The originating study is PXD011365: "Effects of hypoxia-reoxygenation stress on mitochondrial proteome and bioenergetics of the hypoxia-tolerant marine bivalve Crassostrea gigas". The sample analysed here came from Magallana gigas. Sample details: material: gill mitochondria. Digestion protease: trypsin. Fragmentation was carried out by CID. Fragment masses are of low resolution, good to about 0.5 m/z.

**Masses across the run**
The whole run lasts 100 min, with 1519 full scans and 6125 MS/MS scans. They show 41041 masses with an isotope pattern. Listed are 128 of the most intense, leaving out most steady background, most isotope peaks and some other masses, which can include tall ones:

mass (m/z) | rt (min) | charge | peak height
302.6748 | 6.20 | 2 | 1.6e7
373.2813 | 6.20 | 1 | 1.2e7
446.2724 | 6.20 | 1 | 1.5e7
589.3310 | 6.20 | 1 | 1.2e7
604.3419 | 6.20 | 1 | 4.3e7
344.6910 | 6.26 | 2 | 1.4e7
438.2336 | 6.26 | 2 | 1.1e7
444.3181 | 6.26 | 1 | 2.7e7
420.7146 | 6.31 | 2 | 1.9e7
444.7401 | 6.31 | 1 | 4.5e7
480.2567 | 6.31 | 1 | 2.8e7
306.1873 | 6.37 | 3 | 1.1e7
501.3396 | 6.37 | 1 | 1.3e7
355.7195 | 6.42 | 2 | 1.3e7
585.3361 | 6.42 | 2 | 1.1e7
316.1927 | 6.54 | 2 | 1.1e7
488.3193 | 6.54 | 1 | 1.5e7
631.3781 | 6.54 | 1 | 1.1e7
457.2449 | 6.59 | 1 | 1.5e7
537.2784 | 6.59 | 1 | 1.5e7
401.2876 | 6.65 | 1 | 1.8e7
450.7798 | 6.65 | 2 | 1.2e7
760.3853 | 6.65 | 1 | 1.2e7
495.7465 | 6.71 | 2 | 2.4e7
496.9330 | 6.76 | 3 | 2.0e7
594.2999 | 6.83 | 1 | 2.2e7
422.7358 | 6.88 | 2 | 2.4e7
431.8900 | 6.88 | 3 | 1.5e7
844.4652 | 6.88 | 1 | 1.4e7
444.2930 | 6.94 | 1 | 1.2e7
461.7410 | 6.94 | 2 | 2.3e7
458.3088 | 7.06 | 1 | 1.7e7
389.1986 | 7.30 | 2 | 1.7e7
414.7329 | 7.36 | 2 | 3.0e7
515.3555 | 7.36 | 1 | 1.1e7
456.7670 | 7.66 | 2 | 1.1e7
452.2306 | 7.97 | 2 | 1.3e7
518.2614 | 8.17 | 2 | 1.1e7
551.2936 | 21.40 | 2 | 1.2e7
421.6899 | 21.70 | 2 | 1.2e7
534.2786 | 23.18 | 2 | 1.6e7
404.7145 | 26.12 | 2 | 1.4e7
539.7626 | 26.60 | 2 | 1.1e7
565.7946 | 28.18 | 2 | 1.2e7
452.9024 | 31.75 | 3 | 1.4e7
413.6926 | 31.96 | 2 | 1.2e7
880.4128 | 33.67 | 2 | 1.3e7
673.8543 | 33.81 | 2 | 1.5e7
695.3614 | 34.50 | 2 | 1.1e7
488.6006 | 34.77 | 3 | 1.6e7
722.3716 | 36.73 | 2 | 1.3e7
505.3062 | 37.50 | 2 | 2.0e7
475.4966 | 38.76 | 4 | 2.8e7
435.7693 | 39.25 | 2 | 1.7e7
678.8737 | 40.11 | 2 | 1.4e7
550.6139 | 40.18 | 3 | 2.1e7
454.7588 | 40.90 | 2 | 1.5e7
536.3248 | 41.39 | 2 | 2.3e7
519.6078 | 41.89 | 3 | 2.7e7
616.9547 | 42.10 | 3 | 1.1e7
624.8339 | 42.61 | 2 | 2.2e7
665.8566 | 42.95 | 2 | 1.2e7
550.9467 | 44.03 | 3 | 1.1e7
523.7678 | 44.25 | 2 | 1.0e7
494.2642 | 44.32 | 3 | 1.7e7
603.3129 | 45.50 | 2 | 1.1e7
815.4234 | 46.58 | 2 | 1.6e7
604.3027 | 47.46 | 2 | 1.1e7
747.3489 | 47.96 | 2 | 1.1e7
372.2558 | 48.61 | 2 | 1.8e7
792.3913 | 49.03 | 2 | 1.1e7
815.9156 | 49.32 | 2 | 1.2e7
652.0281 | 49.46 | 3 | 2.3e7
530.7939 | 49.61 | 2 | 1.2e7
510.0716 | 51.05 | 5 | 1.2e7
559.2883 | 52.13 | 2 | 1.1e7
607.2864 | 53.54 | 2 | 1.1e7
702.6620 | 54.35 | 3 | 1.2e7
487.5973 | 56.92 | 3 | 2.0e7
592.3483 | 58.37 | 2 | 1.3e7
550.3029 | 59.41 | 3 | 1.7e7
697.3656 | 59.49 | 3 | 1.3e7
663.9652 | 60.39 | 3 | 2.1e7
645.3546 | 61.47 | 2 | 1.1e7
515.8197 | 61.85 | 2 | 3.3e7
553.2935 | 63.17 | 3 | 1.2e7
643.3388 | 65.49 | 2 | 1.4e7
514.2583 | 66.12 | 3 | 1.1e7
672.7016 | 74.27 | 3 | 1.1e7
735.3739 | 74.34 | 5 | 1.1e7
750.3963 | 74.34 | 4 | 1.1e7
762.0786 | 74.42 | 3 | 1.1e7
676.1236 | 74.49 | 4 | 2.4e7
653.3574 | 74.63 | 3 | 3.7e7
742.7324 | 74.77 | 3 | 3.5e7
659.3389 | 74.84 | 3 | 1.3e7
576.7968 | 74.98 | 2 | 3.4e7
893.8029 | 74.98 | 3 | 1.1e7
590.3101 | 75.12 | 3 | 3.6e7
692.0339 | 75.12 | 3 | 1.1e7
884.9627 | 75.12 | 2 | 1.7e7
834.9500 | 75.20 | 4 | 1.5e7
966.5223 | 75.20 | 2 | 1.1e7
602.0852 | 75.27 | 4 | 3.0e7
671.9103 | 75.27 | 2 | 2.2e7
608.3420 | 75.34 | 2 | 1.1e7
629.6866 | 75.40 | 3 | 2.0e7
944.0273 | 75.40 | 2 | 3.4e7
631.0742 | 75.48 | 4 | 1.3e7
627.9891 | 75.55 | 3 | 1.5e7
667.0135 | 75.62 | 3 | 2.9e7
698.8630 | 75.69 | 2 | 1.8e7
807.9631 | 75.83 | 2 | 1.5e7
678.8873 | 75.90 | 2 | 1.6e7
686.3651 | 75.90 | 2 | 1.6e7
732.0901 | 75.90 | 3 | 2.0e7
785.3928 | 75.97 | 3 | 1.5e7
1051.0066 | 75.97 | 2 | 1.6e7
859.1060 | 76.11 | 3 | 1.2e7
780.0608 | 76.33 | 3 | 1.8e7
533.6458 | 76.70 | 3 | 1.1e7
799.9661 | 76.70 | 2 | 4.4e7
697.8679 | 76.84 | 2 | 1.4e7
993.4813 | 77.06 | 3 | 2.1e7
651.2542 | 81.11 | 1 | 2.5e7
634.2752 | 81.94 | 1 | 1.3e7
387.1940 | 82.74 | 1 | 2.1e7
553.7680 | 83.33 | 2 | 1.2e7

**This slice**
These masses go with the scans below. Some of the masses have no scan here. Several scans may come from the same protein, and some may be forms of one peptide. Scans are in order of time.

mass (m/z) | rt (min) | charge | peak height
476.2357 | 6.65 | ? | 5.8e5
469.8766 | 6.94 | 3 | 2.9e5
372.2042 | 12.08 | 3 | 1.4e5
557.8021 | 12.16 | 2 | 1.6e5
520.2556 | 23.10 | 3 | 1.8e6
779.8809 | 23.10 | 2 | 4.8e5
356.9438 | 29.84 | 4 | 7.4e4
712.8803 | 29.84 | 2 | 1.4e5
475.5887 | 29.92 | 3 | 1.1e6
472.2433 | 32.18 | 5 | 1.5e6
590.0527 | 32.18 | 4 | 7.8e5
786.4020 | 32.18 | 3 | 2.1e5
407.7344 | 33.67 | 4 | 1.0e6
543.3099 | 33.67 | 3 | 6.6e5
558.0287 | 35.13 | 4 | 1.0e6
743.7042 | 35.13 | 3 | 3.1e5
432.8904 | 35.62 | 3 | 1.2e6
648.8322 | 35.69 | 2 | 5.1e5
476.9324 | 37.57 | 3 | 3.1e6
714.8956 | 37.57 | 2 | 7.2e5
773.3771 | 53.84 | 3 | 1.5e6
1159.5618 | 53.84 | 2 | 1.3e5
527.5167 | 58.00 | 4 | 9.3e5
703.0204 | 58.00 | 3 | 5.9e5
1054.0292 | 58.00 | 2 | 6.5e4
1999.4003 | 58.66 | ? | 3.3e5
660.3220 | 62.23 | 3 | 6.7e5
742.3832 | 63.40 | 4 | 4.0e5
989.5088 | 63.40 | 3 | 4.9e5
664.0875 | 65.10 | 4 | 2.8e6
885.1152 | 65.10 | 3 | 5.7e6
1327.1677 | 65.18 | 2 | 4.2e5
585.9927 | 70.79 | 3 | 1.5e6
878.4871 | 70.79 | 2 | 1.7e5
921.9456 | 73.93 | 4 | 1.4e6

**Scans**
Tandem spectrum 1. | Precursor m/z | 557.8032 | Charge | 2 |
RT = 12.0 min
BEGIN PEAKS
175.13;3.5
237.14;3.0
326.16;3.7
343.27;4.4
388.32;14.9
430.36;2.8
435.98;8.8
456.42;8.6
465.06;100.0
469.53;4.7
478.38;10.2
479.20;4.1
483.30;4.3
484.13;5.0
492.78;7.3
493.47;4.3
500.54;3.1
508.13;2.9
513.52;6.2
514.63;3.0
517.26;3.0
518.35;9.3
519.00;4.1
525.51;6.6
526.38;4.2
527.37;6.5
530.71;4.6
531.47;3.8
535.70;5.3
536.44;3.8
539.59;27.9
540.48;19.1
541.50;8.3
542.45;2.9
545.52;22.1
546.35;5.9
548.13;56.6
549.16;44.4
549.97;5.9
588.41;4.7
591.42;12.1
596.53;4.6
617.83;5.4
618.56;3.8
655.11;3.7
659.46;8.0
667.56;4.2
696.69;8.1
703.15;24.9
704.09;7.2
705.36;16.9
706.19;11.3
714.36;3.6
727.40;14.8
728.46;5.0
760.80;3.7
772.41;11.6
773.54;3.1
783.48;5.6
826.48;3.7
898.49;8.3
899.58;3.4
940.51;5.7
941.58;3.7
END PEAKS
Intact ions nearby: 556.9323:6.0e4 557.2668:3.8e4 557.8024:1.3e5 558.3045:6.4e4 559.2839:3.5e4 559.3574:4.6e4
ID: ADRLAAEVNR
Conf.: secure
Peaks accounted for:
BEGIN PEAKS
175.13;3.5 = y1
237.14;3.0 = unassigned
326.16;3.7 = b3-NH3
343.27;4.4 = b3
388.32;14.9 = y3
430.36;2.8 = unassigned
435.98;8.8 = unassigned
456.42;8.6 = b4
465.06;100.0 = y8(2+)
469.53;4.7 = unassigned
478.38;10.2 = unassigned
479.20;4.1 = unassigned
483.30;4.3 = unassigned
484.13;5.0 = unassigned
492.78;7.3 = unassigned
493.47;4.3 = unassigned
500.54;3.1 = unassigned
508.13;2.9 = unassigned
513.52;6.2 = unassigned
514.63;3.0 = unassigned
517.26;3.0 = y4
518.35;9.3 = unassigned
519.00;4.1 = unassigned
525.51;6.6 = unassigned
526.38;4.2 = unassigned
527.37;6.5 = b5
530.71;4.6 = unassigned
531.47;3.8 = unassigned
535.70;5.3 = unassigned
536.44;3.8 = unassigned
539.59;27.9 = unassigned
540.48;19.1 = unassigned
541.50;8.3 = unassigned
542.45;2.9 = unassigned
545.52;22.1 = unassigned
546.35;5.9 = unassigned
548.13;56.6 = unassigned
549.16;44.4 = unassigned
549.97;5.9 = unassigned
588.41;4.7 = y5
591.42;12.1 = unassigned
596.53;4.6 = unassigned
617.83;5.4 = unassigned
618.56;3.8 = unassigned
655.11;3.7 = unassigned
659.46;8.0 = y6
667.56;4.2 = unassigned
696.69;8.1 = unassigned
703.15;24.9 = unassigned
704.09;7.2 = unassigned
705.36;16.9 = unassigned
706.19;11.3 = unassigned
714.36;3.6 = unassigned
727.40;14.8 = b7
728.46;5.0 = b7 M+1
760.80;3.7 = unassigned
772.41;11.6 = y7
773.54;3.1 = y7 M+1
783.48;5.6 = unassigned
826.48;3.7 = b8
898.49;8.3 = unassigned
899.58;3.4 = unassigned
940.51;5.7 = b9
941.58;3.7 = b9 M+1
END PEAKS

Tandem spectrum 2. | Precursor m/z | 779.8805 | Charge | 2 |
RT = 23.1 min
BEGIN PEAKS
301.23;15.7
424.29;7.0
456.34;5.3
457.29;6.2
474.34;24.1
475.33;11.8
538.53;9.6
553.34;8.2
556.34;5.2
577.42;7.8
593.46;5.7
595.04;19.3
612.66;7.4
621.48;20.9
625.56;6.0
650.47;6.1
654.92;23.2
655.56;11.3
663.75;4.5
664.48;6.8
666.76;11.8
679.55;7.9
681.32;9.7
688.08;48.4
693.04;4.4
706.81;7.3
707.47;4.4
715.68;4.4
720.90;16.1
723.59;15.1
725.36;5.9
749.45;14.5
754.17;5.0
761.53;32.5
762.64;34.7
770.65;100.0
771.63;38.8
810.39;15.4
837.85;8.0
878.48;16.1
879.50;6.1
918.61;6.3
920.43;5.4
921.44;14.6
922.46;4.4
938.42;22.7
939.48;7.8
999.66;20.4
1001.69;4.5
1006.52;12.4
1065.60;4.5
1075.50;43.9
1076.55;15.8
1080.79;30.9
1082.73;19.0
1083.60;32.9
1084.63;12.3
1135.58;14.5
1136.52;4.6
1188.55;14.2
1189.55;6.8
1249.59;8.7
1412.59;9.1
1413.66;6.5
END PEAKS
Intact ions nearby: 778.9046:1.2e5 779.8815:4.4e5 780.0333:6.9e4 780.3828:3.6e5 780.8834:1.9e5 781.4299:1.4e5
ID: LAGELHQEQENYK
Conf.: secure
Peaks accounted for:
BEGIN PEAKS
301.23;15.7 = unassigned
424.29;7.0 = y3
456.34;5.3 = a5
457.29;6.2 = unassigned
474.34;24.1 = unassigned
475.33;11.8 = unassigned
538.53;9.6 = y8(2+)
553.34;8.2 = y4
556.34;5.2 = unassigned
577.42;7.8 = unassigned
593.46;5.7 = a6
595.04;19.3 = y9(2+)
612.66;7.4 = unassigned
621.48;20.9 = b6
625.56;6.0 = unassigned
650.47;6.1 = y10-H2O(2+)
654.92;23.2 = unassigned
655.56;11.3 = unassigned
663.75;4.5 = unassigned
664.48;6.8 = unassigned
666.76;11.8 = unassigned
679.55;7.9 = unassigned
681.32;9.7 = y5
688.08;48.4 = y11(2+)
693.04;4.4 = unassigned
706.81;7.3 = b12(2+)
707.47;4.4 = unassigned
715.68;4.4 = unassigned
720.90;16.1 = unassigned
723.59;15.1 = y12(2+)
725.36;5.9 = unassigned
749.45;14.5 = b7
754.17;5.0 = unassigned
761.53;32.5 = unassigned
762.64;34.7 = unassigned
770.65;100.0 = parent-H2O(2+)
771.63;38.8 = unassigned
810.39;15.4 = y6
837.85;8.0 = unassigned
878.48;16.1 = b8
879.50;6.1 = b8 M+1
918.61;6.3 = unassigned
920.43;5.4 = y7-H2O
921.44;14.6 = y7-NH3
922.46;4.4 = y7-NH3 M+1
938.42;22.7 = y7
939.48;7.8 = y7 M+1
999.66;20.4 = unassigned
1001.69;4.5 = unassigned
1006.52;12.4 = b9
1065.60;4.5 = unassigned
1075.50;43.9 = y8
1076.55;15.8 = y8 M+1
1080.79;30.9 = unassigned
1082.73;19.0 = unassigned
1083.60;32.9 = unassigned
1084.63;12.3 = unassigned
1135.58;14.5 = b10
1136.52;4.6 = b10 M+1
1188.55;14.2 = y9
1189.55;6.8 = y9 M+1
1249.59;8.7 = b11
1412.59;9.1 = b12
1413.66;6.5 = b12 M+1
END PEAKS

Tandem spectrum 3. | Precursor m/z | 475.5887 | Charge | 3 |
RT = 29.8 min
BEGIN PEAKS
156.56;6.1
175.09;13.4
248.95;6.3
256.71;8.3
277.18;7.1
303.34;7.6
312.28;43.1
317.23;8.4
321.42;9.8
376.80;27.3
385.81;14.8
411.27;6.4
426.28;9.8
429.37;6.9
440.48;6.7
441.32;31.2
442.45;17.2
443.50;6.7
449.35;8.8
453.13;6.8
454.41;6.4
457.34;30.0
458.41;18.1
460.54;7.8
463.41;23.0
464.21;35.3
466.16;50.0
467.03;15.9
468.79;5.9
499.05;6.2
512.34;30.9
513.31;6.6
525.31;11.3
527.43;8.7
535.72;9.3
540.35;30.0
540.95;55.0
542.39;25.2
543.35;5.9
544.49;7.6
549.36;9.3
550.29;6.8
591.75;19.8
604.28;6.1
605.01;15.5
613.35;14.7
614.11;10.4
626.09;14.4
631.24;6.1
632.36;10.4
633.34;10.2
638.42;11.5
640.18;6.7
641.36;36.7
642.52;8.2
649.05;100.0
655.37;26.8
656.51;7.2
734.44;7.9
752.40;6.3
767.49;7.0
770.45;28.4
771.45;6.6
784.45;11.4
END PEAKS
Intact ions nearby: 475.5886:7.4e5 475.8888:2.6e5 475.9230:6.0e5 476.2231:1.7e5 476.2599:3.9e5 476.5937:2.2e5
ID: KAQTLIEEAEHR
Conf.: secure
Peaks accounted for:
BEGIN PEAKS
156.56;6.1 = unassigned
175.09;13.4 = y1
248.95;6.3 = unassigned
256.71;8.3 = y4(2+)
277.18;7.1 = unassigned
303.34;7.6 = unassigned
312.28;43.1 = y2
317.23;8.4 = unassigned
321.42;9.8 = y5(2+)
376.80;27.3 = unassigned
385.81;14.8 = y6(2+)
411.27;6.4 = b4-H2O
426.28;9.8 = unassigned
429.37;6.9 = b4
440.48;6.7 = unassigned
441.32;31.2 = y3
442.45;17.2 = unassigned
443.50;6.7 = unassigned
449.35;8.8 = unassigned
453.13;6.8 = unassigned
454.41;6.4 = unassigned
457.34;30.0 = b8(2+)
458.41;18.1 = unassigned
460.54;7.8 = unassigned
463.41;23.0 = unassigned
464.21;35.3 = unassigned
466.16;50.0 = unassigned
467.03;15.9 = unassigned
468.79;5.9 = unassigned
499.05;6.2 = y8(2+)
512.34;30.9 = y4
513.31;6.6 = y4 M+1
525.31;11.3 = unassigned
527.43;8.7 = unassigned
535.72;9.3 = unassigned
540.35;30.0 = y9-H2O(2+)
540.95;55.0 = unassigned
542.39;25.2 = b5
543.35;5.9 = b5 M+1
544.49;7.6 = unassigned
549.36;9.3 = y9(2+)
550.29;6.8 = unassigned
591.75;19.8 = unassigned
604.28;6.1 = unassigned
605.01;15.5 = unassigned
613.35;14.7 = y10(2+)
614.11;10.4 = unassigned
626.09;14.4 = b11(2+)
631.24;6.1 = unassigned
632.36;10.4 = unassigned
633.34;10.2 = unassigned
638.42;11.5 = unassigned
640.18;6.7 = unassigned
641.36;36.7 = y5
642.52;8.2 = y5 M+1
649.05;100.0 = y11(2+)
655.37;26.8 = b6
656.51;7.2 = b6 M+1
734.44;7.9 = unassigned
752.40;6.3 = y6-H2O
767.49;7.0 = b7-NH3
770.45;28.4 = y6
771.45;6.6 = y6 M+1
784.45;11.4 = b7
END PEAKS

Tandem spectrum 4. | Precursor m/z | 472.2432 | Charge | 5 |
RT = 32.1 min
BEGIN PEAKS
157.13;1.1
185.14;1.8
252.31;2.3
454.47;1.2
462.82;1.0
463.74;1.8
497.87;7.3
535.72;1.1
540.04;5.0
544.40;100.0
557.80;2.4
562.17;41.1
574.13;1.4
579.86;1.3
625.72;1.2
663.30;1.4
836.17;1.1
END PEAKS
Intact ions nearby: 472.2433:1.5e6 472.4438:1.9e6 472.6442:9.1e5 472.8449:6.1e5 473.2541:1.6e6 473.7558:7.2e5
ID: LAGELHQEQENYKNAESLRK
Conf.: probable
Peaks accounted for:
BEGIN PEAKS
157.13;1.1 = unassigned
185.14;1.8 = unassigned
252.31;2.3 = y4(2+)
454.47;1.2 = unassigned
462.82;1.0 = unassigned
463.74;1.8 = unassigned
497.87;7.3 = unassigned
535.72;1.1 = unassigned
540.04;5.0 = unassigned
544.40;100.0 = unassigned
557.80;2.4 = unassigned
562.17;41.1 = unassigned
574.13;1.4 = unassigned
579.86;1.3 = unassigned
625.72;1.2 = unassigned
663.30;1.4 = unassigned
836.17;1.1 = unassigned
END PEAKS

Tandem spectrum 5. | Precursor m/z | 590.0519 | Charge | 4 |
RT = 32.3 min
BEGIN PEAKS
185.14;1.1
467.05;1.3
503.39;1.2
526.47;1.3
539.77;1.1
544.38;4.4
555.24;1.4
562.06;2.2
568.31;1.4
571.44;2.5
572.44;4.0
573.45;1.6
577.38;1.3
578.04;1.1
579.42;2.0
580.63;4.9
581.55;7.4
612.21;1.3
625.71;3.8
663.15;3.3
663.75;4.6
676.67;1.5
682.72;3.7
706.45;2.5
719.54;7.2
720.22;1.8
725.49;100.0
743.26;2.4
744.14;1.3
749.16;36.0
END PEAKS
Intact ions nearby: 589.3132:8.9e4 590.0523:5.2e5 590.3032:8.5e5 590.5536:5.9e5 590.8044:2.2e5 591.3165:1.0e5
ID: LAGELHQEQENYKNAESLRK
Conf.: probable
Peaks accounted for:
BEGIN PEAKS
185.14;1.1 = unassigned
467.05;1.3 = unassigned
503.39;1.2 = unassigned
526.47;1.3 = unassigned
539.77;1.1 = unassigned
544.38;4.4 = unassigned
555.24;1.4 = unassigned
562.06;2.2 = unassigned
568.31;1.4 = unassigned
571.44;2.5 = unassigned
572.44;4.0 = unassigned
573.45;1.6 = unassigned
577.38;1.3 = unassigned
578.04;1.1 = unassigned
579.42;2.0 = unassigned
580.63;4.9 = unassigned
581.55;7.4 = unassigned
612.21;1.3 = unassigned
625.71;3.8 = unassigned
663.15;3.3 = y16(3+)
663.75;4.6 = unassigned
676.67;1.5 = unassigned
682.72;3.7 = unassigned
706.45;2.5 = unassigned
719.54;7.2 = unassigned
720.22;1.8 = unassigned
725.49;100.0 = y18(3+)
743.26;2.4 = unassigned
744.14;1.3 = unassigned
749.16;36.0 = b7 or y19(3+)
END PEAKS

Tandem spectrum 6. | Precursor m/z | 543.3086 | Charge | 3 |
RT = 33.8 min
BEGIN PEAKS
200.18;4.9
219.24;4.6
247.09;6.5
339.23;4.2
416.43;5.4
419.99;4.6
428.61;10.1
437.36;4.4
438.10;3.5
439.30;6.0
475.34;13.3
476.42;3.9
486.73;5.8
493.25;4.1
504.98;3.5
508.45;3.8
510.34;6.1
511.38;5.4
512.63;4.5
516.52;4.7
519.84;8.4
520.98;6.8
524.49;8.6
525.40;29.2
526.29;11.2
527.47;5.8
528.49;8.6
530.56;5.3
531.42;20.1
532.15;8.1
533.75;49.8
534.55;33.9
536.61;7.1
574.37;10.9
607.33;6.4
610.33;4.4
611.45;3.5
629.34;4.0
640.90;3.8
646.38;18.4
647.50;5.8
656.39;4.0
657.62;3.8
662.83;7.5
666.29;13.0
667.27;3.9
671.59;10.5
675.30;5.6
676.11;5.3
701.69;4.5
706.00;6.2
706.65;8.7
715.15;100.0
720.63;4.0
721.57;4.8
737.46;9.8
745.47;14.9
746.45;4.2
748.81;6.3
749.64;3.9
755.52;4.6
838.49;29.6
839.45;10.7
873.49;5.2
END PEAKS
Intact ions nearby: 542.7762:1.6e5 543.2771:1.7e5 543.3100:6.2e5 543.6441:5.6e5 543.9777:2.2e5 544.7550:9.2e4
ID: AKSQLQVQVDDLKR
Conf.: secure
Peaks accounted for:
BEGIN PEAKS
200.18;4.9 = b2
219.24;4.6 = unassigned
247.09;6.5 = unassigned
339.23;4.2 = unassigned
416.43;5.4 = y3
419.99;4.6 = unassigned
428.61;10.1 = unassigned
437.36;4.4 = y7(2+)
438.10;3.5 = unassigned
439.30;6.0 = unassigned
475.34;13.3 = unassigned
476.42;3.9 = unassigned
486.73;5.8 = unassigned
493.25;4.1 = unassigned
504.98;3.5 = unassigned
508.45;3.8 = unassigned
510.34;6.1 = b5-H2O
511.38;5.4 = unassigned
512.63;4.5 = unassigned
516.52;4.7 = unassigned
519.84;8.4 = y13(3+)
520.98;6.8 = unassigned
524.49;8.6 = unassigned
525.40;29.2 = unassigned
526.29;11.2 = unassigned
527.47;5.8 = unassigned
528.49;8.6 = b5
530.56;5.3 = unassigned
531.42;20.1 = y4
532.15;8.1 = unassigned
533.75;49.8 = unassigned
534.55;33.9 = unassigned
536.61;7.1 = unassigned
574.37;10.9 = unassigned
607.33;6.4 = unassigned
610.33;4.4 = unassigned
611.45;3.5 = unassigned
629.34;4.0 = unassigned
640.90;3.8 = unassigned
646.38;18.4 = y5
647.50;5.8 = y5 M+1
656.39;4.0 = b6
657.62;3.8 = unassigned
662.83;7.5 = unassigned
666.29;13.0 = unassigned
667.27;3.9 = unassigned
671.59;10.5 = y11(2+)
675.30;5.6 = unassigned
676.11;5.3 = unassigned
701.69;4.5 = unassigned
706.00;6.2 = unassigned
706.65;8.7 = unassigned
715.15;100.0 = y12(2+)
720.63;4.0 = unassigned
721.57;4.8 = unassigned
737.46;9.8 = b7-H2O
745.47;14.9 = y6
746.45;4.2 = y6 M+1
748.81;6.3 = unassigned
749.64;3.9 = unassigned
755.52;4.6 = b7
838.49;29.6 = unassigned
839.45;10.7 = unassigned
873.49;5.2 = y7
END PEAKS

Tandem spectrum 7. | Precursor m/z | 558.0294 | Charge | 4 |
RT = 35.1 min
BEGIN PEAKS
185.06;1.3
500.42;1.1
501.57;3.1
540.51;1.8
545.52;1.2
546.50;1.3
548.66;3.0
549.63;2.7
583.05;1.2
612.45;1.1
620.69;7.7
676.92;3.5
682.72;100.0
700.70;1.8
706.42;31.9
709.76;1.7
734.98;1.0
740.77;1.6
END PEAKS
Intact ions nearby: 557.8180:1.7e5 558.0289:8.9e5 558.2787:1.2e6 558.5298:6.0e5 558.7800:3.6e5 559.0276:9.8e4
ID: LAGELHQEQENYKNAESLR
Conf.: probable
Peaks accounted for:
BEGIN PEAKS
185.06;1.3 = unassigned
500.42;1.1 = unassigned
501.57;3.1 = unassigned
540.51;1.8 = unassigned
545.52;1.2 = unassigned
546.50;1.3 = unassigned
548.66;3.0 = unassigned
549.63;2.7 = unassigned
583.05;1.2 = unassigned
612.45;1.1 = unassigned
620.69;7.7 = y15(3+)
676.92;3.5 = unassigned
682.72;100.0 = y17(3+)
700.70;1.8 = unassigned
706.42;31.9 = y18(3+) or b12(2+)
709.76;1.7 = unassigned
734.98;1.0 = unassigned
740.77;1.6 = unassigned
END PEAKS

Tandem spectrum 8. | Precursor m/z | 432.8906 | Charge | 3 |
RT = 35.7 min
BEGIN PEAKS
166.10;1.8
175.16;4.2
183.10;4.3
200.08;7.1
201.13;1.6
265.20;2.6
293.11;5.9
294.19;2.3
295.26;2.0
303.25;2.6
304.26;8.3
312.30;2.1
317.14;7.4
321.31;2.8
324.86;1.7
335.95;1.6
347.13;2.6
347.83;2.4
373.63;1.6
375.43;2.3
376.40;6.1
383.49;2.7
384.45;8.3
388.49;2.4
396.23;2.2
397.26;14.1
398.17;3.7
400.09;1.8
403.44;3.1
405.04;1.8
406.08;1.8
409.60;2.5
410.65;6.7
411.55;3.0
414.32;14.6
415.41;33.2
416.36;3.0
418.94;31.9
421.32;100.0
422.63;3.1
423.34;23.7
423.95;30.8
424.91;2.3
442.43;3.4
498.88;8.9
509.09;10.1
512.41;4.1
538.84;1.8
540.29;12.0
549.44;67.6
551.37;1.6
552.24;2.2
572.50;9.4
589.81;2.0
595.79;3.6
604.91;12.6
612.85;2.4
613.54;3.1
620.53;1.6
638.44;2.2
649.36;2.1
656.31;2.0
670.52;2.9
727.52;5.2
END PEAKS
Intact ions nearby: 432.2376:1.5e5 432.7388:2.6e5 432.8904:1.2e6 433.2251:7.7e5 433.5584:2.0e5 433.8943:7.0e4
Relative to scan 3, the neutral mass is about 128.09 Da lighter. The peaks in common include scan 3's y1, y4, y5(2+), y8(2+), y9(2+) and y10(2+). Moved by the same mass: that scan's b5 to 414.32 (b4 here), b7 to 656.31 (b6 here).
ID: AQTLIEEAEHR
Conf.: secure
Peaks accounted for:
BEGIN PEAKS
166.10;1.8 = unassigned
175.16;4.2 = y1
183.10;4.3 = unassigned
200.08;7.1 = b2
201.13;1.6 = unassigned
265.20;2.6 = unassigned
293.11;5.9 = unassigned
294.19;2.3 = unassigned
295.26;2.0 = unassigned
303.25;2.6 = unassigned
304.26;8.3 = unassigned
312.30;2.1 = unassigned
317.14;7.4 = unassigned
321.31;2.8 = y5(2+)
324.86;1.7 = unassigned
335.95;1.6 = unassigned
347.13;2.6 = unassigned
347.83;2.4 = unassigned
373.63;1.6 = unassigned
375.43;2.3 = unassigned
376.40;6.1 = unassigned
383.49;2.7 = unassigned
384.45;8.3 = b7-H2O(2+)
388.49;2.4 = unassigned
396.23;2.2 = b4-H2O
397.26;14.1 = b4-NH3
398.17;3.7 = b4-NH3 M+1
400.09;1.8 = unassigned
403.44;3.1 = unassigned
405.04;1.8 = unassigned
406.08;1.8 = unassigned
409.60;2.5 = unassigned
410.65;6.7 = unassigned
411.55;3.0 = unassigned
414.32;14.6 = b4
415.41;33.2 = unassigned
416.36;3.0 = unassigned
418.94;31.9 = unassigned
421.32;100.0 = unassigned
422.63;3.1 = unassigned
423.34;23.7 = y3-H2O
423.95;30.8 = unassigned
424.91;2.3 = unassigned
442.43;3.4 = y7(2+)
498.88;8.9 = y8(2+)
509.09;10.1 = unassigned
512.41;4.1 = y4
538.84;1.8 = unassigned
540.29;12.0 = y9-H2O(2+)
549.44;67.6 = y9(2+)
551.37;1.6 = unassigned
552.24;2.2 = unassigned
572.50;9.4 = unassigned
589.81;2.0 = unassigned
595.79;3.6 = unassigned
604.91;12.6 = unassigned
612.85;2.4 = unassigned
613.54;3.1 = y10(2+)
620.53;1.6 = unassigned
638.44;2.2 = unassigned
649.36;2.1 = unassigned
656.31;2.0 = b6
670.52;2.9 = unassigned
727.52;5.2 = unassigned
END PEAKS

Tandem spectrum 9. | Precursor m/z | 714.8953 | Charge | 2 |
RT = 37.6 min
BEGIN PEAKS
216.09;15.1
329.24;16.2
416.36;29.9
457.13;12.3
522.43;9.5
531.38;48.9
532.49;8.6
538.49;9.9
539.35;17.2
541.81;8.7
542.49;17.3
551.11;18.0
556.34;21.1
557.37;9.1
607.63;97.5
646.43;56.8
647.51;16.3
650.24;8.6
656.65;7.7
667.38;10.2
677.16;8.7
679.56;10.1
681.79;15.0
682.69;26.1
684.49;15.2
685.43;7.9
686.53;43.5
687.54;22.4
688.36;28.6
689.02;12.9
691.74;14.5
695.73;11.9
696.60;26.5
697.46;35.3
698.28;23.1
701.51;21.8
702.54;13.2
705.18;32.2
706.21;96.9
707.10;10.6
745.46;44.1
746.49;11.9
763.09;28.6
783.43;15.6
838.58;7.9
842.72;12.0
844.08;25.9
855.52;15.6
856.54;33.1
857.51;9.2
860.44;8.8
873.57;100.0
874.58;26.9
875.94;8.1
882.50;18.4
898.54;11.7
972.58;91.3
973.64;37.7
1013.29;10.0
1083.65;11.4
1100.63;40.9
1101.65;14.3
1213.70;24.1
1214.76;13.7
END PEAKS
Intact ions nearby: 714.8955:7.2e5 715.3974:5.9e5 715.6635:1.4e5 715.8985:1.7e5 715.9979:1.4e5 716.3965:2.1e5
Compared with scan 6, this peptide measures about 199.13 Da lighter. Shared peaks include that scan's y3, y4, y5, y6 and y7. Shifted by that mass: scan 6's b5 to 329.24 (b3 here), b6 to 457.13 (b4 here), b7 to 556.34 (b5 here).
ID: SQLQVQVDDLKR
Conf.: secure
Peaks accounted for:
BEGIN PEAKS
216.09;15.1 = b2
329.24;16.2 = b3
416.36;29.9 = y3
457.13;12.3 = b4
522.43;9.5 = unassigned
531.38;48.9 = y4
532.49;8.6 = y4 M+1
538.49;9.9 = unassigned
539.35;17.2 = b5-NH3
541.81;8.7 = unassigned
542.49;17.3 = unassigned
551.11;18.0 = y9(2+)
556.34;21.1 = b5
557.37;9.1 = b5 M+1
607.63;97.5 = y10(2+)
646.43;56.8 = y5
647.51;16.3 = y5 M+1
650.24;8.6 = unassigned
656.65;7.7 = unassigned
667.38;10.2 = b6-NH3
677.16;8.7 = unassigned
679.56;10.1 = unassigned
681.79;15.0 = unassigned
682.69;26.1 = unassigned
684.49;15.2 = b6
685.43;7.9 = b6 M+1
686.53;43.5 = unassigned
687.54;22.4 = unassigned
688.36;28.6 = unassigned
689.02;12.9 = unassigned
691.74;14.5 = unassigned
695.73;11.9 = unassigned
696.60;26.5 = unassigned
697.46;35.3 = unassigned
698.28;23.1 = unassigned
701.51;21.8 = unassigned
702.54;13.2 = unassigned
705.18;32.2 = unassigned
706.21;96.9 = parent-H2O(2+)
707.10;10.6 = unassigned
745.46;44.1 = y6
746.49;11.9 = y6 M+1
763.09;28.6 = unassigned
783.43;15.6 = b7
838.58;7.9 = unassigned
842.72;12.0 = unassigned
844.08;25.9 = unassigned
855.52;15.6 = y7-H2O
856.54;33.1 = unassigned
857.51;9.2 = unassigned
860.44;8.8 = unassigned
873.57;100.0 = y7
874.58;26.9 = y7 M+1
875.94;8.1 = unassigned
882.50;18.4 = unassigned
898.54;11.7 = b8
972.58;91.3 = y8
973.64;37.7 = y8 M+1
1013.29;10.0 = unassigned
1083.65;11.4 = y9-NH3
1100.63;40.9 = y9
1101.65;14.3 = y9 M+1
1213.70;24.1 = y10
1214.76;13.7 = y10 M+1
END PEAKS

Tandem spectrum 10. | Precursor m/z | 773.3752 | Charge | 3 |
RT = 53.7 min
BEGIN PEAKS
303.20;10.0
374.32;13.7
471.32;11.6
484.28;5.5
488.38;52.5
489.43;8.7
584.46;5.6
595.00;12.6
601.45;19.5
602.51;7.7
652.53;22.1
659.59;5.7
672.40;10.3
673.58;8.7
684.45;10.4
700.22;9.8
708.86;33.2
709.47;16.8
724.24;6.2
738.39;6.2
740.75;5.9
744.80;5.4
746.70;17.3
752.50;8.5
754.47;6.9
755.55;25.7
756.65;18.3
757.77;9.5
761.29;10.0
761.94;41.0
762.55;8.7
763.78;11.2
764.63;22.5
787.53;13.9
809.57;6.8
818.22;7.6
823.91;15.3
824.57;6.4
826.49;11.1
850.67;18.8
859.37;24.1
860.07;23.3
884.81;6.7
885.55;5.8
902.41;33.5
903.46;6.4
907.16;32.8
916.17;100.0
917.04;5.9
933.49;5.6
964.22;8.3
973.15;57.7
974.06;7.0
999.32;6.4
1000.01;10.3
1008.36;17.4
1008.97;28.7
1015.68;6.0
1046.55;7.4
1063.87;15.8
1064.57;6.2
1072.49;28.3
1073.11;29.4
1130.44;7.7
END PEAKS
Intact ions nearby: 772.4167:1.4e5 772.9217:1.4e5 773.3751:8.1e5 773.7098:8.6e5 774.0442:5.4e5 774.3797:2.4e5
ID: RLEGDIAAM(ox)QSDLDDALNAQR
Conf.: secure
Peaks accounted for:
BEGIN PEAKS
303.20;10.0 = y2
374.32;13.7 = y3
471.32;11.6 = y4-NH3
484.28;5.5 = unassigned
488.38;52.5 = y4
489.43;8.7 = y4 M+1
584.46;5.6 = y5-NH3
595.00;12.6 = b11(2+)
601.45;19.5 = y5
602.51;7.7 = y5 M+1
652.53;22.1 = b12(2+)
659.59;5.7 = unassigned
672.40;10.3 = y6
673.58;8.7 = unassigned
684.45;10.4 = b6
700.22;9.8 = unassigned
708.86;33.2 = b13(2+)
709.47;16.8 = unassigned
724.24;6.2 = unassigned
738.39;6.2 = unassigned
740.75;5.9 = unassigned
744.80;5.4 = unassigned
746.70;17.3 = unassigned
752.50;8.5 = unassigned
754.47;6.9 = unassigned
755.55;25.7 = b7
756.65;18.3 = unassigned
757.77;9.5 = unassigned
761.29;10.0 = unassigned
761.94;41.0 = unassigned
762.55;8.7 = unassigned
763.78;11.2 = unassigned
764.63;22.5 = unassigned
787.53;13.9 = y7
809.57;6.8 = unassigned
818.22;7.6 = y15(2+)
823.91;15.3 = b15(2+)
824.57;6.4 = unassigned
826.49;11.1 = b8
850.67;18.8 = b16-H2O(2+)
859.37;24.1 = b16(2+)
860.07;23.3 = unassigned
884.81;6.7 = unassigned
885.55;5.8 = y8-NH3
902.41;33.5 = y8
903.46;6.4 = y8 M+1
907.16;32.8 = b17-H2O(2+)
916.17;100.0 = b17(2+)
917.04;5.9 = unassigned
933.49;5.6 = unassigned
964.22;8.3 = b18-H2O(2+)
973.15;57.7 = b18(2+)
974.06;7.0 = unassigned
999.32;6.4 = unassigned
1000.01;10.3 = unassigned
1008.36;17.4 = unassigned
1008.97;28.7 = b19(2+)
1015.68;6.0 = y9
1046.55;7.4 = unassigned
1063.87;15.8 = unassigned
1064.57;6.2 = unassigned
1072.49;28.3 = b20(2+) or y20-H2O(2+)
1073.11;29.4 = unassigned
1130.44;7.7 = unassigned
END PEAKS

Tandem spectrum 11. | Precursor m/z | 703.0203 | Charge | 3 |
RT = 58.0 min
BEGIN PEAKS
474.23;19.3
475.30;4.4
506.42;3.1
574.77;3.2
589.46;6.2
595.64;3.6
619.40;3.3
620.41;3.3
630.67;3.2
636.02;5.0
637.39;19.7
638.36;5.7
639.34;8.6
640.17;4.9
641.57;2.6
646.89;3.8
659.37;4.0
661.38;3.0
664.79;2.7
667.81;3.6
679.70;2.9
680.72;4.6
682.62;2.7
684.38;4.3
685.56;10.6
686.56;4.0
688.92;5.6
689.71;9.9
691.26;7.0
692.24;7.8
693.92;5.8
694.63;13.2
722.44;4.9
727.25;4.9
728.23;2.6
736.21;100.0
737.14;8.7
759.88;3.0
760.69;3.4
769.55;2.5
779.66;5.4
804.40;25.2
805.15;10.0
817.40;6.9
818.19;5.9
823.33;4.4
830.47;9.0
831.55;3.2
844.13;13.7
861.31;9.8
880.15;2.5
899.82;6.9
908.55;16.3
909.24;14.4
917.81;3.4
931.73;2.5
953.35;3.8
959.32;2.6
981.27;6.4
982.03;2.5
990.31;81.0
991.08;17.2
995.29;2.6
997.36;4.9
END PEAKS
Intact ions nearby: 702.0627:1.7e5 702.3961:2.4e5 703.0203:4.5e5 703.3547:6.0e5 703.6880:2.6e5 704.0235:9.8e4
ID: KYETDIRELEGALDNANR
Conf.: secure
Peaks accounted for:
BEGIN PEAKS
474.23;19.3 = y4
475.30;4.4 = y4 M+1
506.42;3.1 = unassigned
574.77;3.2 = unassigned
589.46;6.2 = y5
595.64;3.6 = unassigned
619.40;3.3 = unassigned
620.41;3.3 = unassigned
630.67;3.2 = unassigned
636.02;5.0 = unassigned
637.39;19.7 = b5
638.36;5.7 = b5 M+1
639.34;8.6 = b10(2+) or b17-H2O(3+)
640.17;4.9 = unassigned
641.57;2.6 = unassigned
646.89;3.8 = unassigned
659.37;4.0 = unassigned
661.38;3.0 = unassigned
664.79;2.7 = unassigned
667.81;3.6 = unassigned
679.70;2.9 = unassigned
680.72;4.6 = unassigned
682.62;2.7 = unassigned
684.38;4.3 = unassigned
685.56;10.6 = unassigned
686.56;4.0 = unassigned
688.92;5.6 = unassigned
689.71;9.9 = unassigned
691.26;7.0 = unassigned
692.24;7.8 = unassigned
693.92;5.8 = unassigned
694.63;13.2 = b12-H2O(2+)
722.44;4.9 = unassigned
727.25;4.9 = unassigned
728.23;2.6 = unassigned
736.21;100.0 = y13(2+)
737.14;8.7 = unassigned
759.88;3.0 = unassigned
760.69;3.4 = unassigned
769.55;2.5 = unassigned
779.66;5.4 = unassigned
804.40;25.2 = unassigned
805.15;10.0 = unassigned
817.40;6.9 = unassigned
818.19;5.9 = unassigned
823.33;4.4 = unassigned
830.47;9.0 = y8
831.55;3.2 = y8 M+1
844.13;13.7 = y15(2+)
861.31;9.8 = unassigned
880.15;2.5 = unassigned
899.82;6.9 = unassigned
908.55;16.3 = y16(2+)
909.24;14.4 = unassigned
917.81;3.4 = unassigned
931.73;2.5 = unassigned
953.35;3.8 = unassigned
959.32;2.6 = unassigned
981.27;6.4 = unassigned
982.03;2.5 = unassigned
990.31;81.0 = y17(2+)
991.08;17.2 = unassigned
995.29;2.6 = unassigned
997.36;4.9 = unassigned
END PEAKS

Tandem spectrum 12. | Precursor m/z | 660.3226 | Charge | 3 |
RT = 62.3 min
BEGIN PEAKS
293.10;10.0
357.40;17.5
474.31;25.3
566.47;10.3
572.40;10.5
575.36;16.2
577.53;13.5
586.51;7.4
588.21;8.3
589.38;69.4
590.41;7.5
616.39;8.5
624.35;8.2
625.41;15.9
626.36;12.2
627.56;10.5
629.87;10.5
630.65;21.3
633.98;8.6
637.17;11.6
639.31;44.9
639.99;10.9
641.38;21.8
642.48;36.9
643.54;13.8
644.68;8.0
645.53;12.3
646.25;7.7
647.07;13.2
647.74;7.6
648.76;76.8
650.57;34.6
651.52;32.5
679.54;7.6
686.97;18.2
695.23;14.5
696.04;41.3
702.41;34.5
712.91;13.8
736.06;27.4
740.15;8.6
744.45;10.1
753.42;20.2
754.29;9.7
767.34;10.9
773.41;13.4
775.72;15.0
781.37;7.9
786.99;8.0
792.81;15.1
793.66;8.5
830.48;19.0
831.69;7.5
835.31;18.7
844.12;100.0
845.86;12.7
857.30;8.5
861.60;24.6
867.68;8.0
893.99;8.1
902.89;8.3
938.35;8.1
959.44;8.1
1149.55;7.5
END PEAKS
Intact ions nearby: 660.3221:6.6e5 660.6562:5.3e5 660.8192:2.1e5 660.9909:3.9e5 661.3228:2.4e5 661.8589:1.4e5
Against scan 11, this peptide measures about 128.09 Da lighter. Shared peaks include that scan's y4, y5, y8, y13(2+) and y15(2+).
ID: YETDIRELEGALDNANR
Conf.: secure
Peaks accounted for:
BEGIN PEAKS
293.10;10.0 = b2
357.40;17.5 = unassigned
474.31;25.3 = y4
566.47;10.3 = b9-H2O(2+)
572.40;10.5 = unassigned
575.36;16.2 = b9(2+)
577.53;13.5 = unassigned
586.51;7.4 = unassigned
588.21;8.3 = unassigned
589.38;69.4 = y5
590.41;7.5 = y5 M+1
616.39;8.5 = unassigned
624.35;8.2 = unassigned
625.41;15.9 = unassigned
626.36;12.2 = unassigned
627.56;10.5 = unassigned
629.87;10.5 = unassigned
630.65;21.3 = unassigned
633.98;8.6 = unassigned
637.17;11.6 = unassigned
639.31;44.9 = b11(2+)
639.99;10.9 = unassigned
641.38;21.8 = unassigned
642.48;36.9 = unassigned
643.54;13.8 = unassigned
644.68;8.0 = unassigned
645.53;12.3 = unassigned
646.25;7.7 = unassigned
647.07;13.2 = unassigned
647.74;7.6 = unassigned
648.76;76.8 = unassigned
650.57;34.6 = unassigned
651.52;32.5 = unassigned
679.54;7.6 = y12(2+)
686.97;18.2 = b12-H2O(2+)
695.23;14.5 = unassigned
696.04;41.3 = b12(2+)
702.41;34.5 = y6
712.91;13.8 = unassigned
736.06;27.4 = y13(2+)
740.15;8.6 = unassigned
744.45;10.1 = b13-H2O(2+)
753.42;20.2 = b13(2+)
754.29;9.7 = unassigned
767.34;10.9 = unassigned
773.41;13.4 = y7
775.72;15.0 = unassigned
781.37;7.9 = unassigned
786.99;8.0 = unassigned
792.81;15.1 = unassigned
793.66;8.5 = unassigned
830.48;19.0 = y8
831.69;7.5 = unassigned
835.31;18.7 = unassigned
844.12;100.0 = y15(2+)
845.86;12.7 = b15(2+)
857.30;8.5 = unassigned
861.60;24.6 = unassigned
867.68;8.0 = unassigned
893.99;8.1 = b16-H2O(2+)
902.89;8.3 = b16(2+)
938.35;8.1 = unassigned
959.44;8.1 = y9
1149.55;7.5 = b9
END PEAKS

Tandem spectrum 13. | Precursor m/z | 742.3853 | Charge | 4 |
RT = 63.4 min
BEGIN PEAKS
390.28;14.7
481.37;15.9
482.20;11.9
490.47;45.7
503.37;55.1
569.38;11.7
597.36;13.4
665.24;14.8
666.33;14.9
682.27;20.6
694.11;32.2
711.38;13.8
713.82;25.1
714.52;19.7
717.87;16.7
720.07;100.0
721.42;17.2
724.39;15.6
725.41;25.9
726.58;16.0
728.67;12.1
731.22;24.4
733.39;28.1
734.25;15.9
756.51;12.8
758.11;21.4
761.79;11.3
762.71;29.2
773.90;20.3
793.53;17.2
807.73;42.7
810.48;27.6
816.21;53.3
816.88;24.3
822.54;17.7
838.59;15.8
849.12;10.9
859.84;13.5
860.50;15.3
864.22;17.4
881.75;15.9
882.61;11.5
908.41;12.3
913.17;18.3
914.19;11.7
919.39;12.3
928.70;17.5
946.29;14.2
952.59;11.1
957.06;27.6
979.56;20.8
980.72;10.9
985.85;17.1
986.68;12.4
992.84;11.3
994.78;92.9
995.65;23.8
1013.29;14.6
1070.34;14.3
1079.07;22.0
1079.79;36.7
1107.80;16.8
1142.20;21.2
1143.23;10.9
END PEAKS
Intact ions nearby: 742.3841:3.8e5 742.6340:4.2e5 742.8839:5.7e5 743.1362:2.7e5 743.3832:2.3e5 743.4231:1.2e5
ID: INVQNIQPGLQSQFEKYPESYINTR
Conf.: secure
Peaks accounted for:
BEGIN PEAKS
390.28;14.7 = y3
481.37;15.9 = unassigned
482.20;11.9 = unassigned
490.47;45.7 = y8(2+)
503.37;55.1 = y4
569.38;11.7 = b5
597.36;13.4 = unassigned
665.24;14.8 = unassigned
666.33;14.9 = y5
682.27;20.6 = b6
694.11;32.2 = unassigned
711.38;13.8 = unassigned
713.82;25.1 = unassigned
714.52;19.7 = unassigned
717.87;16.7 = unassigned
720.07;100.0 = y18(3+)
721.42;17.2 = unassigned
724.39;15.6 = unassigned
725.41;25.9 = unassigned
726.58;16.0 = unassigned
728.67;12.1 = unassigned
731.22;24.4 = unassigned
733.39;28.1 = unassigned
734.25;15.9 = unassigned
756.51;12.8 = unassigned
758.11;21.4 = unassigned
761.79;11.3 = unassigned
762.71;29.2 = unassigned
773.90;20.3 = y12(2+)
793.53;17.2 = unassigned
807.73;42.7 = unassigned
810.48;27.6 = b7
816.21;53.3 = unassigned
816.88;24.3 = unassigned
822.54;17.7 = unassigned
838.59;15.8 = unassigned
849.12;10.9 = b15(2+)
859.84;13.5 = unassigned
860.50;15.3 = unassigned
864.22;17.4 = unassigned
881.75;15.9 = y14(2+)
882.61;11.5 = unassigned
908.41;12.3 = unassigned
913.17;18.3 = b16(2+)
914.19;11.7 = unassigned
919.39;12.3 = unassigned
928.70;17.5 = unassigned
946.29;14.2 = unassigned
952.59;11.1 = unassigned
957.06;27.6 = unassigned
979.56;20.8 = y8
980.72;10.9 = y8 M+1
985.85;17.1 = unassigned
986.68;12.4 = unassigned
992.84;11.3 = unassigned
994.78;92.9 = b17(2+)
995.65;23.8 = unassigned
1013.29;14.6 = unassigned
1070.34;14.3 = unassigned
1079.07;22.0 = y18(2+)
1079.79;36.7 = unassigned
1107.80;16.8 = b19(2+)
1142.20;21.2 = unassigned
1143.23;10.9 = unassigned
END PEAKS

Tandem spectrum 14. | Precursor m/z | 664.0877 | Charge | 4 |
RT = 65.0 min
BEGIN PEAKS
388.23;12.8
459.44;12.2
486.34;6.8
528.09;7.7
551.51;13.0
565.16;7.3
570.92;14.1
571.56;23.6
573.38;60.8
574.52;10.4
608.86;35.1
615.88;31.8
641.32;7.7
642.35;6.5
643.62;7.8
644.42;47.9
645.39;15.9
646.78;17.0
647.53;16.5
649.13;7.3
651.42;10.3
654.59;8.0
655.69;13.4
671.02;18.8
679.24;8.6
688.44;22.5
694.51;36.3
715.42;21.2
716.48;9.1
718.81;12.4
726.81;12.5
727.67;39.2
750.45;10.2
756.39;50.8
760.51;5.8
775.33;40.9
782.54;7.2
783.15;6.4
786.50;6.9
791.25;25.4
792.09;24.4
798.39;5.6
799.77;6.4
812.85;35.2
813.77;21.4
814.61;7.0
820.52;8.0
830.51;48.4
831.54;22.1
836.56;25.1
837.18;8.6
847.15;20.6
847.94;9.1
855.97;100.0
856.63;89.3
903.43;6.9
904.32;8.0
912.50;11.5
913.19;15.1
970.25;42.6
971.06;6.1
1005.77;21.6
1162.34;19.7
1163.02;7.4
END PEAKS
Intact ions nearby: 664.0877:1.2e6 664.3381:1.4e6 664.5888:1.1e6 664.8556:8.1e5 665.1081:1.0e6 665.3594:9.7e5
ID: LTQENFDLQHQVQELDAANAGLAK
Conf.: secure
Peaks accounted for:
BEGIN PEAKS
388.23;12.8 = y4
459.44;12.2 = y5
486.34;6.8 = unassigned
528.09;7.7 = unassigned
551.51;13.0 = unassigned
565.16;7.3 = y16(3+)
570.92;14.1 = unassigned
571.56;23.6 = unassigned
573.38;60.8 = y6
574.52;10.4 = y6 M+1
608.86;35.1 = unassigned
615.88;31.8 = unassigned
641.32;7.7 = unassigned
642.35;6.5 = unassigned
643.62;7.8 = unassigned
644.42;47.9 = y7
645.39;15.9 = y7 M+1
646.78;17.0 = unassigned
647.53;16.5 = unassigned
649.13;7.3 = unassigned
651.42;10.3 = unassigned
654.59;8.0 = unassigned
655.69;13.4 = unassigned
671.02;18.8 = unassigned
679.24;8.6 = unassigned
688.44;22.5 = unassigned
694.51;36.3 = unassigned
715.42;21.2 = y8
716.48;9.1 = y8 M+1
718.81;12.4 = unassigned
726.81;12.5 = unassigned
727.67;39.2 = b12(2+)
750.45;10.2 = unassigned
756.39;50.8 = unassigned
760.51;5.8 = unassigned
775.33;40.9 = unassigned
782.54;7.2 = b13-H2O(2+)
783.15;6.4 = unassigned
786.50;6.9 = unassigned
791.25;25.4 = unassigned
792.09;24.4 = unassigned
798.39;5.6 = unassigned
799.77;6.4 = unassigned
812.85;35.2 = unassigned
813.77;21.4 = unassigned
814.61;7.0 = unassigned
820.52;8.0 = a7
830.51;48.4 = y9
831.54;22.1 = y9 M+1
836.56;25.1 = unassigned
837.18;8.6 = unassigned
847.15;20.6 = y16(2+) or b14-H2O(2+)
847.94;9.1 = unassigned
855.97;100.0 = b14(2+)
856.63;89.3 = unassigned
903.43;6.9 = unassigned
904.32;8.0 = unassigned
912.50;11.5 = b15(2+)
913.19;15.1 = unassigned
970.25;42.6 = b16(2+)
971.06;6.1 = unassigned
1005.77;21.6 = b17(2+)
1162.34;19.7 = b21(2+)
1163.02;7.4 = unassigned
END PEAKS

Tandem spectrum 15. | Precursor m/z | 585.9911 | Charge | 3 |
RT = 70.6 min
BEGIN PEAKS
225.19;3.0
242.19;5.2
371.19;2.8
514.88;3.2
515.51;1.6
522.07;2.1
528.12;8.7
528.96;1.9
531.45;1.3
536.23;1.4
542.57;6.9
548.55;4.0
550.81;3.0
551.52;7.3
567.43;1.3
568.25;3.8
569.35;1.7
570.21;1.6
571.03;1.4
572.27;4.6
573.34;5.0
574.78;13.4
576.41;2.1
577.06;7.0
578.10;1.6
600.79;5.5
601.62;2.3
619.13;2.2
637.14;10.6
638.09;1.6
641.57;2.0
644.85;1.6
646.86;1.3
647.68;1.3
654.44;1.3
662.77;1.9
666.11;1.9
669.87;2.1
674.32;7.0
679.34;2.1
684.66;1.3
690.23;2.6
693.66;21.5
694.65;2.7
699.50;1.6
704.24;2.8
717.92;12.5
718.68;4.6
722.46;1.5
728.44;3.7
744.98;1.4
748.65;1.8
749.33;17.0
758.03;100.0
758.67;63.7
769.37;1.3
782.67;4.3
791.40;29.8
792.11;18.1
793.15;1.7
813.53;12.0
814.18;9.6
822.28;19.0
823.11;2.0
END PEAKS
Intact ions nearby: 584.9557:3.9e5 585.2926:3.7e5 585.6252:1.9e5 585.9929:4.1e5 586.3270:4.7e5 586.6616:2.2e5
ID: IQELEDLLEQTRLR
Conf.: secure
Peaks accounted for:
BEGIN PEAKS
225.19;3.0 = b2-NH3
242.19;5.2 = b2
371.19;2.8 = b3
514.88;3.2 = y8(2+)
515.51;1.6 = unassigned
522.07;2.1 = unassigned
528.12;8.7 = unassigned
528.96;1.9 = unassigned
531.45;1.3 = unassigned
536.23;1.4 = unassigned
542.57;6.9 = unassigned
548.55;4.0 = unassigned
550.81;3.0 = unassigned
551.52;7.3 = unassigned
567.43;1.3 = unassigned
568.25;3.8 = unassigned
569.35;1.7 = unassigned
570.21;1.6 = unassigned
571.03;1.4 = unassigned
572.27;4.6 = y9(2+)
573.34;5.0 = unassigned
574.78;13.4 = unassigned
576.41;2.1 = unassigned
577.06;7.0 = unassigned
578.10;1.6 = unassigned
600.79;5.5 = unassigned
601.62;2.3 = unassigned
619.13;2.2 = unassigned
637.14;10.6 = y10(2+)
638.09;1.6 = unassigned
641.57;2.0 = unassigned
644.85;1.6 = unassigned
646.86;1.3 = unassigned
647.68;1.3 = unassigned
654.44;1.3 = unassigned
662.77;1.9 = unassigned
666.11;1.9 = unassigned
669.87;2.1 = unassigned
674.32;7.0 = unassigned
679.34;2.1 = unassigned
684.66;1.3 = unassigned
690.23;2.6 = unassigned
693.66;21.5 = y11(2+)
694.65;2.7 = unassigned
699.50;1.6 = unassigned
704.24;2.8 = unassigned
717.92;12.5 = unassigned
718.68;4.6 = unassigned
722.46;1.5 = unassigned
728.44;3.7 = b6
744.98;1.4 = unassigned
748.65;1.8 = unassigned
749.33;17.0 = y12-H2O(2+) or y12-NH3(2+)
758.03;100.0 = y12(2+)
758.67;63.7 = unassigned
769.37;1.3 = unassigned
782.67;4.3 = unassigned
791.40;29.8 = b13(2+)
792.11;18.1 = unassigned
793.15;1.7 = unassigned
813.53;12.0 = unassigned
814.18;9.6 = unassigned
822.28;19.0 = y13(2+)
823.11;2.0 = unassigned
END PEAKS

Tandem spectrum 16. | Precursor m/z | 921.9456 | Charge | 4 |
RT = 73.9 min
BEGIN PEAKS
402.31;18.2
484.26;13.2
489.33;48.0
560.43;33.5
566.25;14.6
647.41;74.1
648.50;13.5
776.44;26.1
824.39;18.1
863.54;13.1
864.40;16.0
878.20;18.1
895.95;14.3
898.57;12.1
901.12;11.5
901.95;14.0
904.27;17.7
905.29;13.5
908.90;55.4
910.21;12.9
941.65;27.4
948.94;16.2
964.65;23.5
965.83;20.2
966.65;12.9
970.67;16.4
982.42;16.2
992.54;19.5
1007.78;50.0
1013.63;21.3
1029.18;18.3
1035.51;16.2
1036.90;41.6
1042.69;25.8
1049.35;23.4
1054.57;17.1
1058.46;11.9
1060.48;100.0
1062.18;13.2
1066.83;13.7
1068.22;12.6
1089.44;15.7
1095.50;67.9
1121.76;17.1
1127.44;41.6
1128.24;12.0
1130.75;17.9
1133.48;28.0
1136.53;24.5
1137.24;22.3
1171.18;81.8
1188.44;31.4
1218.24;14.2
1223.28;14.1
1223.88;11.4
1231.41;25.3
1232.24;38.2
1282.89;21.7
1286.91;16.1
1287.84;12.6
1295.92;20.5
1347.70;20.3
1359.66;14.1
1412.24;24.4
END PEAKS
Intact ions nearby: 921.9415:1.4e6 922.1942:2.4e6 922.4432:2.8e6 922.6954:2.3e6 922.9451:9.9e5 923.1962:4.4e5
ID: QNLQVQLSALQSDYDNLNARYEEESESASNLR
Conf.: secure
Peaks accounted for:
BEGIN PEAKS
402.31;18.2 = y3
484.26;13.2 = b4
489.33;48.0 = y4
560.43;33.5 = y5
566.25;14.6 = unassigned
647.41;74.1 = y6
648.50;13.5 = y6 M+1
776.44;26.1 = y7
824.39;18.1 = b7
863.54;13.1 = y8
864.40;16.0 = y22(3+)
878.20;18.1 = unassigned
895.95;14.3 = unassigned
898.57;12.1 = unassigned
901.12;11.5 = unassigned
901.95;14.0 = unassigned
904.27;17.7 = unassigned
905.29;13.5 = unassigned
908.90;55.4 = unassigned
910.21;12.9 = unassigned
941.65;27.4 = unassigned
948.94;16.2 = unassigned
964.65;23.5 = unassigned
965.83;20.2 = unassigned
966.65;12.9 = unassigned
970.67;16.4 = unassigned
982.42;16.2 = unassigned
992.54;19.5 = y9
1007.78;50.0 = unassigned
1013.63;21.3 = unassigned
1029.18;18.3 = unassigned
1035.51;16.2 = unassigned
1036.90;41.6 = unassigned
1042.69;25.8 = unassigned
1049.35;23.4 = unassigned
1054.57;17.1 = unassigned
1058.46;11.9 = b19(2+)
1060.48;100.0 = unassigned
1062.18;13.2 = unassigned
1066.83;13.7 = unassigned
1068.22;12.6 = y28(3+)
1089.44;15.7 = unassigned
1095.50;67.9 = unassigned
1121.76;17.1 = unassigned
1127.44;41.6 = unassigned
1128.24;12.0 = unassigned
1130.75;17.9 = y19(2+)
1133.48;28.0 = unassigned
1136.53;24.5 = b20(2+)
1137.24;22.3 = unassigned
1171.18;81.8 = unassigned
1188.44;31.4 = y20(2+)
1218.24;14.2 = b21(2+)
1223.28;14.1 = unassigned
1223.88;11.4 = unassigned
1231.41;25.3 = unassigned
1232.24;38.2 = unassigned
1282.89;21.7 = b22(2+)
1286.91;16.1 = unassigned
1287.84;12.6 = unassigned
1295.92;20.5 = y22(2+)
1347.70;20.3 = unassigned
1359.66;14.1 = unassigned
1412.24;24.4 = unassigned
END PEAKS

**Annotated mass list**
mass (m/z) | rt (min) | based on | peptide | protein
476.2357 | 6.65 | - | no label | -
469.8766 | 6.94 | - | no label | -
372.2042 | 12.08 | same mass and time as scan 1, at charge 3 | ADRLAAEVNR | Paramyosin (K1QTC1)
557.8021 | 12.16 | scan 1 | ADRLAAEVNR | Paramyosin (K1QTC1)
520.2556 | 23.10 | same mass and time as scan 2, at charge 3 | LAGELHQEQENYK | Paramyosin (K1QTC1)
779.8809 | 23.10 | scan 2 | LAGELHQEQENYK | Paramyosin (K1QTC1)
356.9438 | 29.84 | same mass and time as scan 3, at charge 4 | KAQTLIEEAEHR | Paramyosin (K1QTC1)
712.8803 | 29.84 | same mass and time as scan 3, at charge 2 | KAQTLIEEAEHR | Paramyosin (K1QTC1)
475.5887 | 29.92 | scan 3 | KAQTLIEEAEHR | Paramyosin (K1QTC1)
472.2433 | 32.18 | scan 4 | LAGELHQEQENYKNAESLRK | Paramyosin (K1QTC1)
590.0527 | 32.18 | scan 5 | LAGELHQEQENYKNAESLRK | Paramyosin (K1QTC1)
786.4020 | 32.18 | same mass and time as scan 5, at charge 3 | LAGELHQEQENYKNAESLRK | Paramyosin (K1QTC1)
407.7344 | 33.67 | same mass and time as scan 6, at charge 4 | AKSQLQVQVDDLKR | Paramyosin (K1QTC1)
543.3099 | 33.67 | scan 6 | AKSQLQVQVDDLKR | Paramyosin (K1QTC1)
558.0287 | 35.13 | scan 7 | LAGELHQEQENYKNAESLR | Paramyosin (K1QTC1)
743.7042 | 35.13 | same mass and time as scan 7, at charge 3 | LAGELHQEQENYKNAESLR | Paramyosin (K1QTC1)
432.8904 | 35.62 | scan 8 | AQTLIEEAEHR | Paramyosin (K1QTC1)
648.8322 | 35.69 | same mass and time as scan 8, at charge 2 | AQTLIEEAEHR | Paramyosin (K1QTC1)
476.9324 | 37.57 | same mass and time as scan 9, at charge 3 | SQLQVQVDDLKR | Paramyosin (K1QTC1)
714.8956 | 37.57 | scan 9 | SQLQVQVDDLKR | Paramyosin (K1QTC1)
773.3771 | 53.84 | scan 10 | RLEGDIAAM(ox)QSDLDDALNAQR | Paramyosin (K1QTC1)
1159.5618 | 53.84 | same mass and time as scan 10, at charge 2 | RLEGDIAAM(ox)QSDLDDALNAQR | Paramyosin (K1QTC1)
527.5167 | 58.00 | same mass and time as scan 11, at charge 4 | KYETDIRELEGALDNANR | Paramyosin (K1QTC1)
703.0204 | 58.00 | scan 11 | KYETDIRELEGALDNANR | Paramyosin (K1QTC1)
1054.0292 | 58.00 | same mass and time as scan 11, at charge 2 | KYETDIRELEGALDNANR | Paramyosin (K1QTC1)
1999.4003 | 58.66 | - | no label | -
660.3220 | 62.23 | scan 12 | YETDIRELEGALDNANR | Paramyosin (K1QTC1)
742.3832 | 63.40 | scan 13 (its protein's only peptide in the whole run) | INVQNIQPGLQSQFEKYPESYINTR | Metalloendopeptidase (A0A8W8IUD6) (rests on one peptide)
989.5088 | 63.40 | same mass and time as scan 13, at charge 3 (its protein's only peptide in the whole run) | INVQNIQPGLQSQFEKYPESYINTR | Metalloendopeptidase (A0A8W8IUD6) (rests on one peptide)
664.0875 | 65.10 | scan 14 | LTQENFDLQHQVQELDAANAGLAK | Paramyosin (K1QTC1)
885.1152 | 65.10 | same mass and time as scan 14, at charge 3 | LTQENFDLQHQVQELDAANAGLAK | Paramyosin (K1QTC1)
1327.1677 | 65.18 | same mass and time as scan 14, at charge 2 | LTQENFDLQHQVQELDAANAGLAK | Paramyosin (K1QTC1)
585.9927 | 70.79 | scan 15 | IQELEDLLEQTRLR | Paramyosin (K1QTC1)
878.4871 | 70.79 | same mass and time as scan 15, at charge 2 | IQELEDLLEQTRLR | Paramyosin (K1QTC1)
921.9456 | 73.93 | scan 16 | QNLQVQLSALQSDYDNLNARYEEESESASNLR | Paramyosin (K1QTC1)

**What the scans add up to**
- Scans 1, 2, 3, 4, 5, 6, 7, 8, 9, 10, 11, 12, 14, 15 and 16: 14 peptides of Paramyosin (CGI_10001653, K1QTC1, Magallana gigas). These scans cover residues 259-296, 306-337, 376-389, 597-614, 709-729, 735-764 and 811-822 of its 851 residues.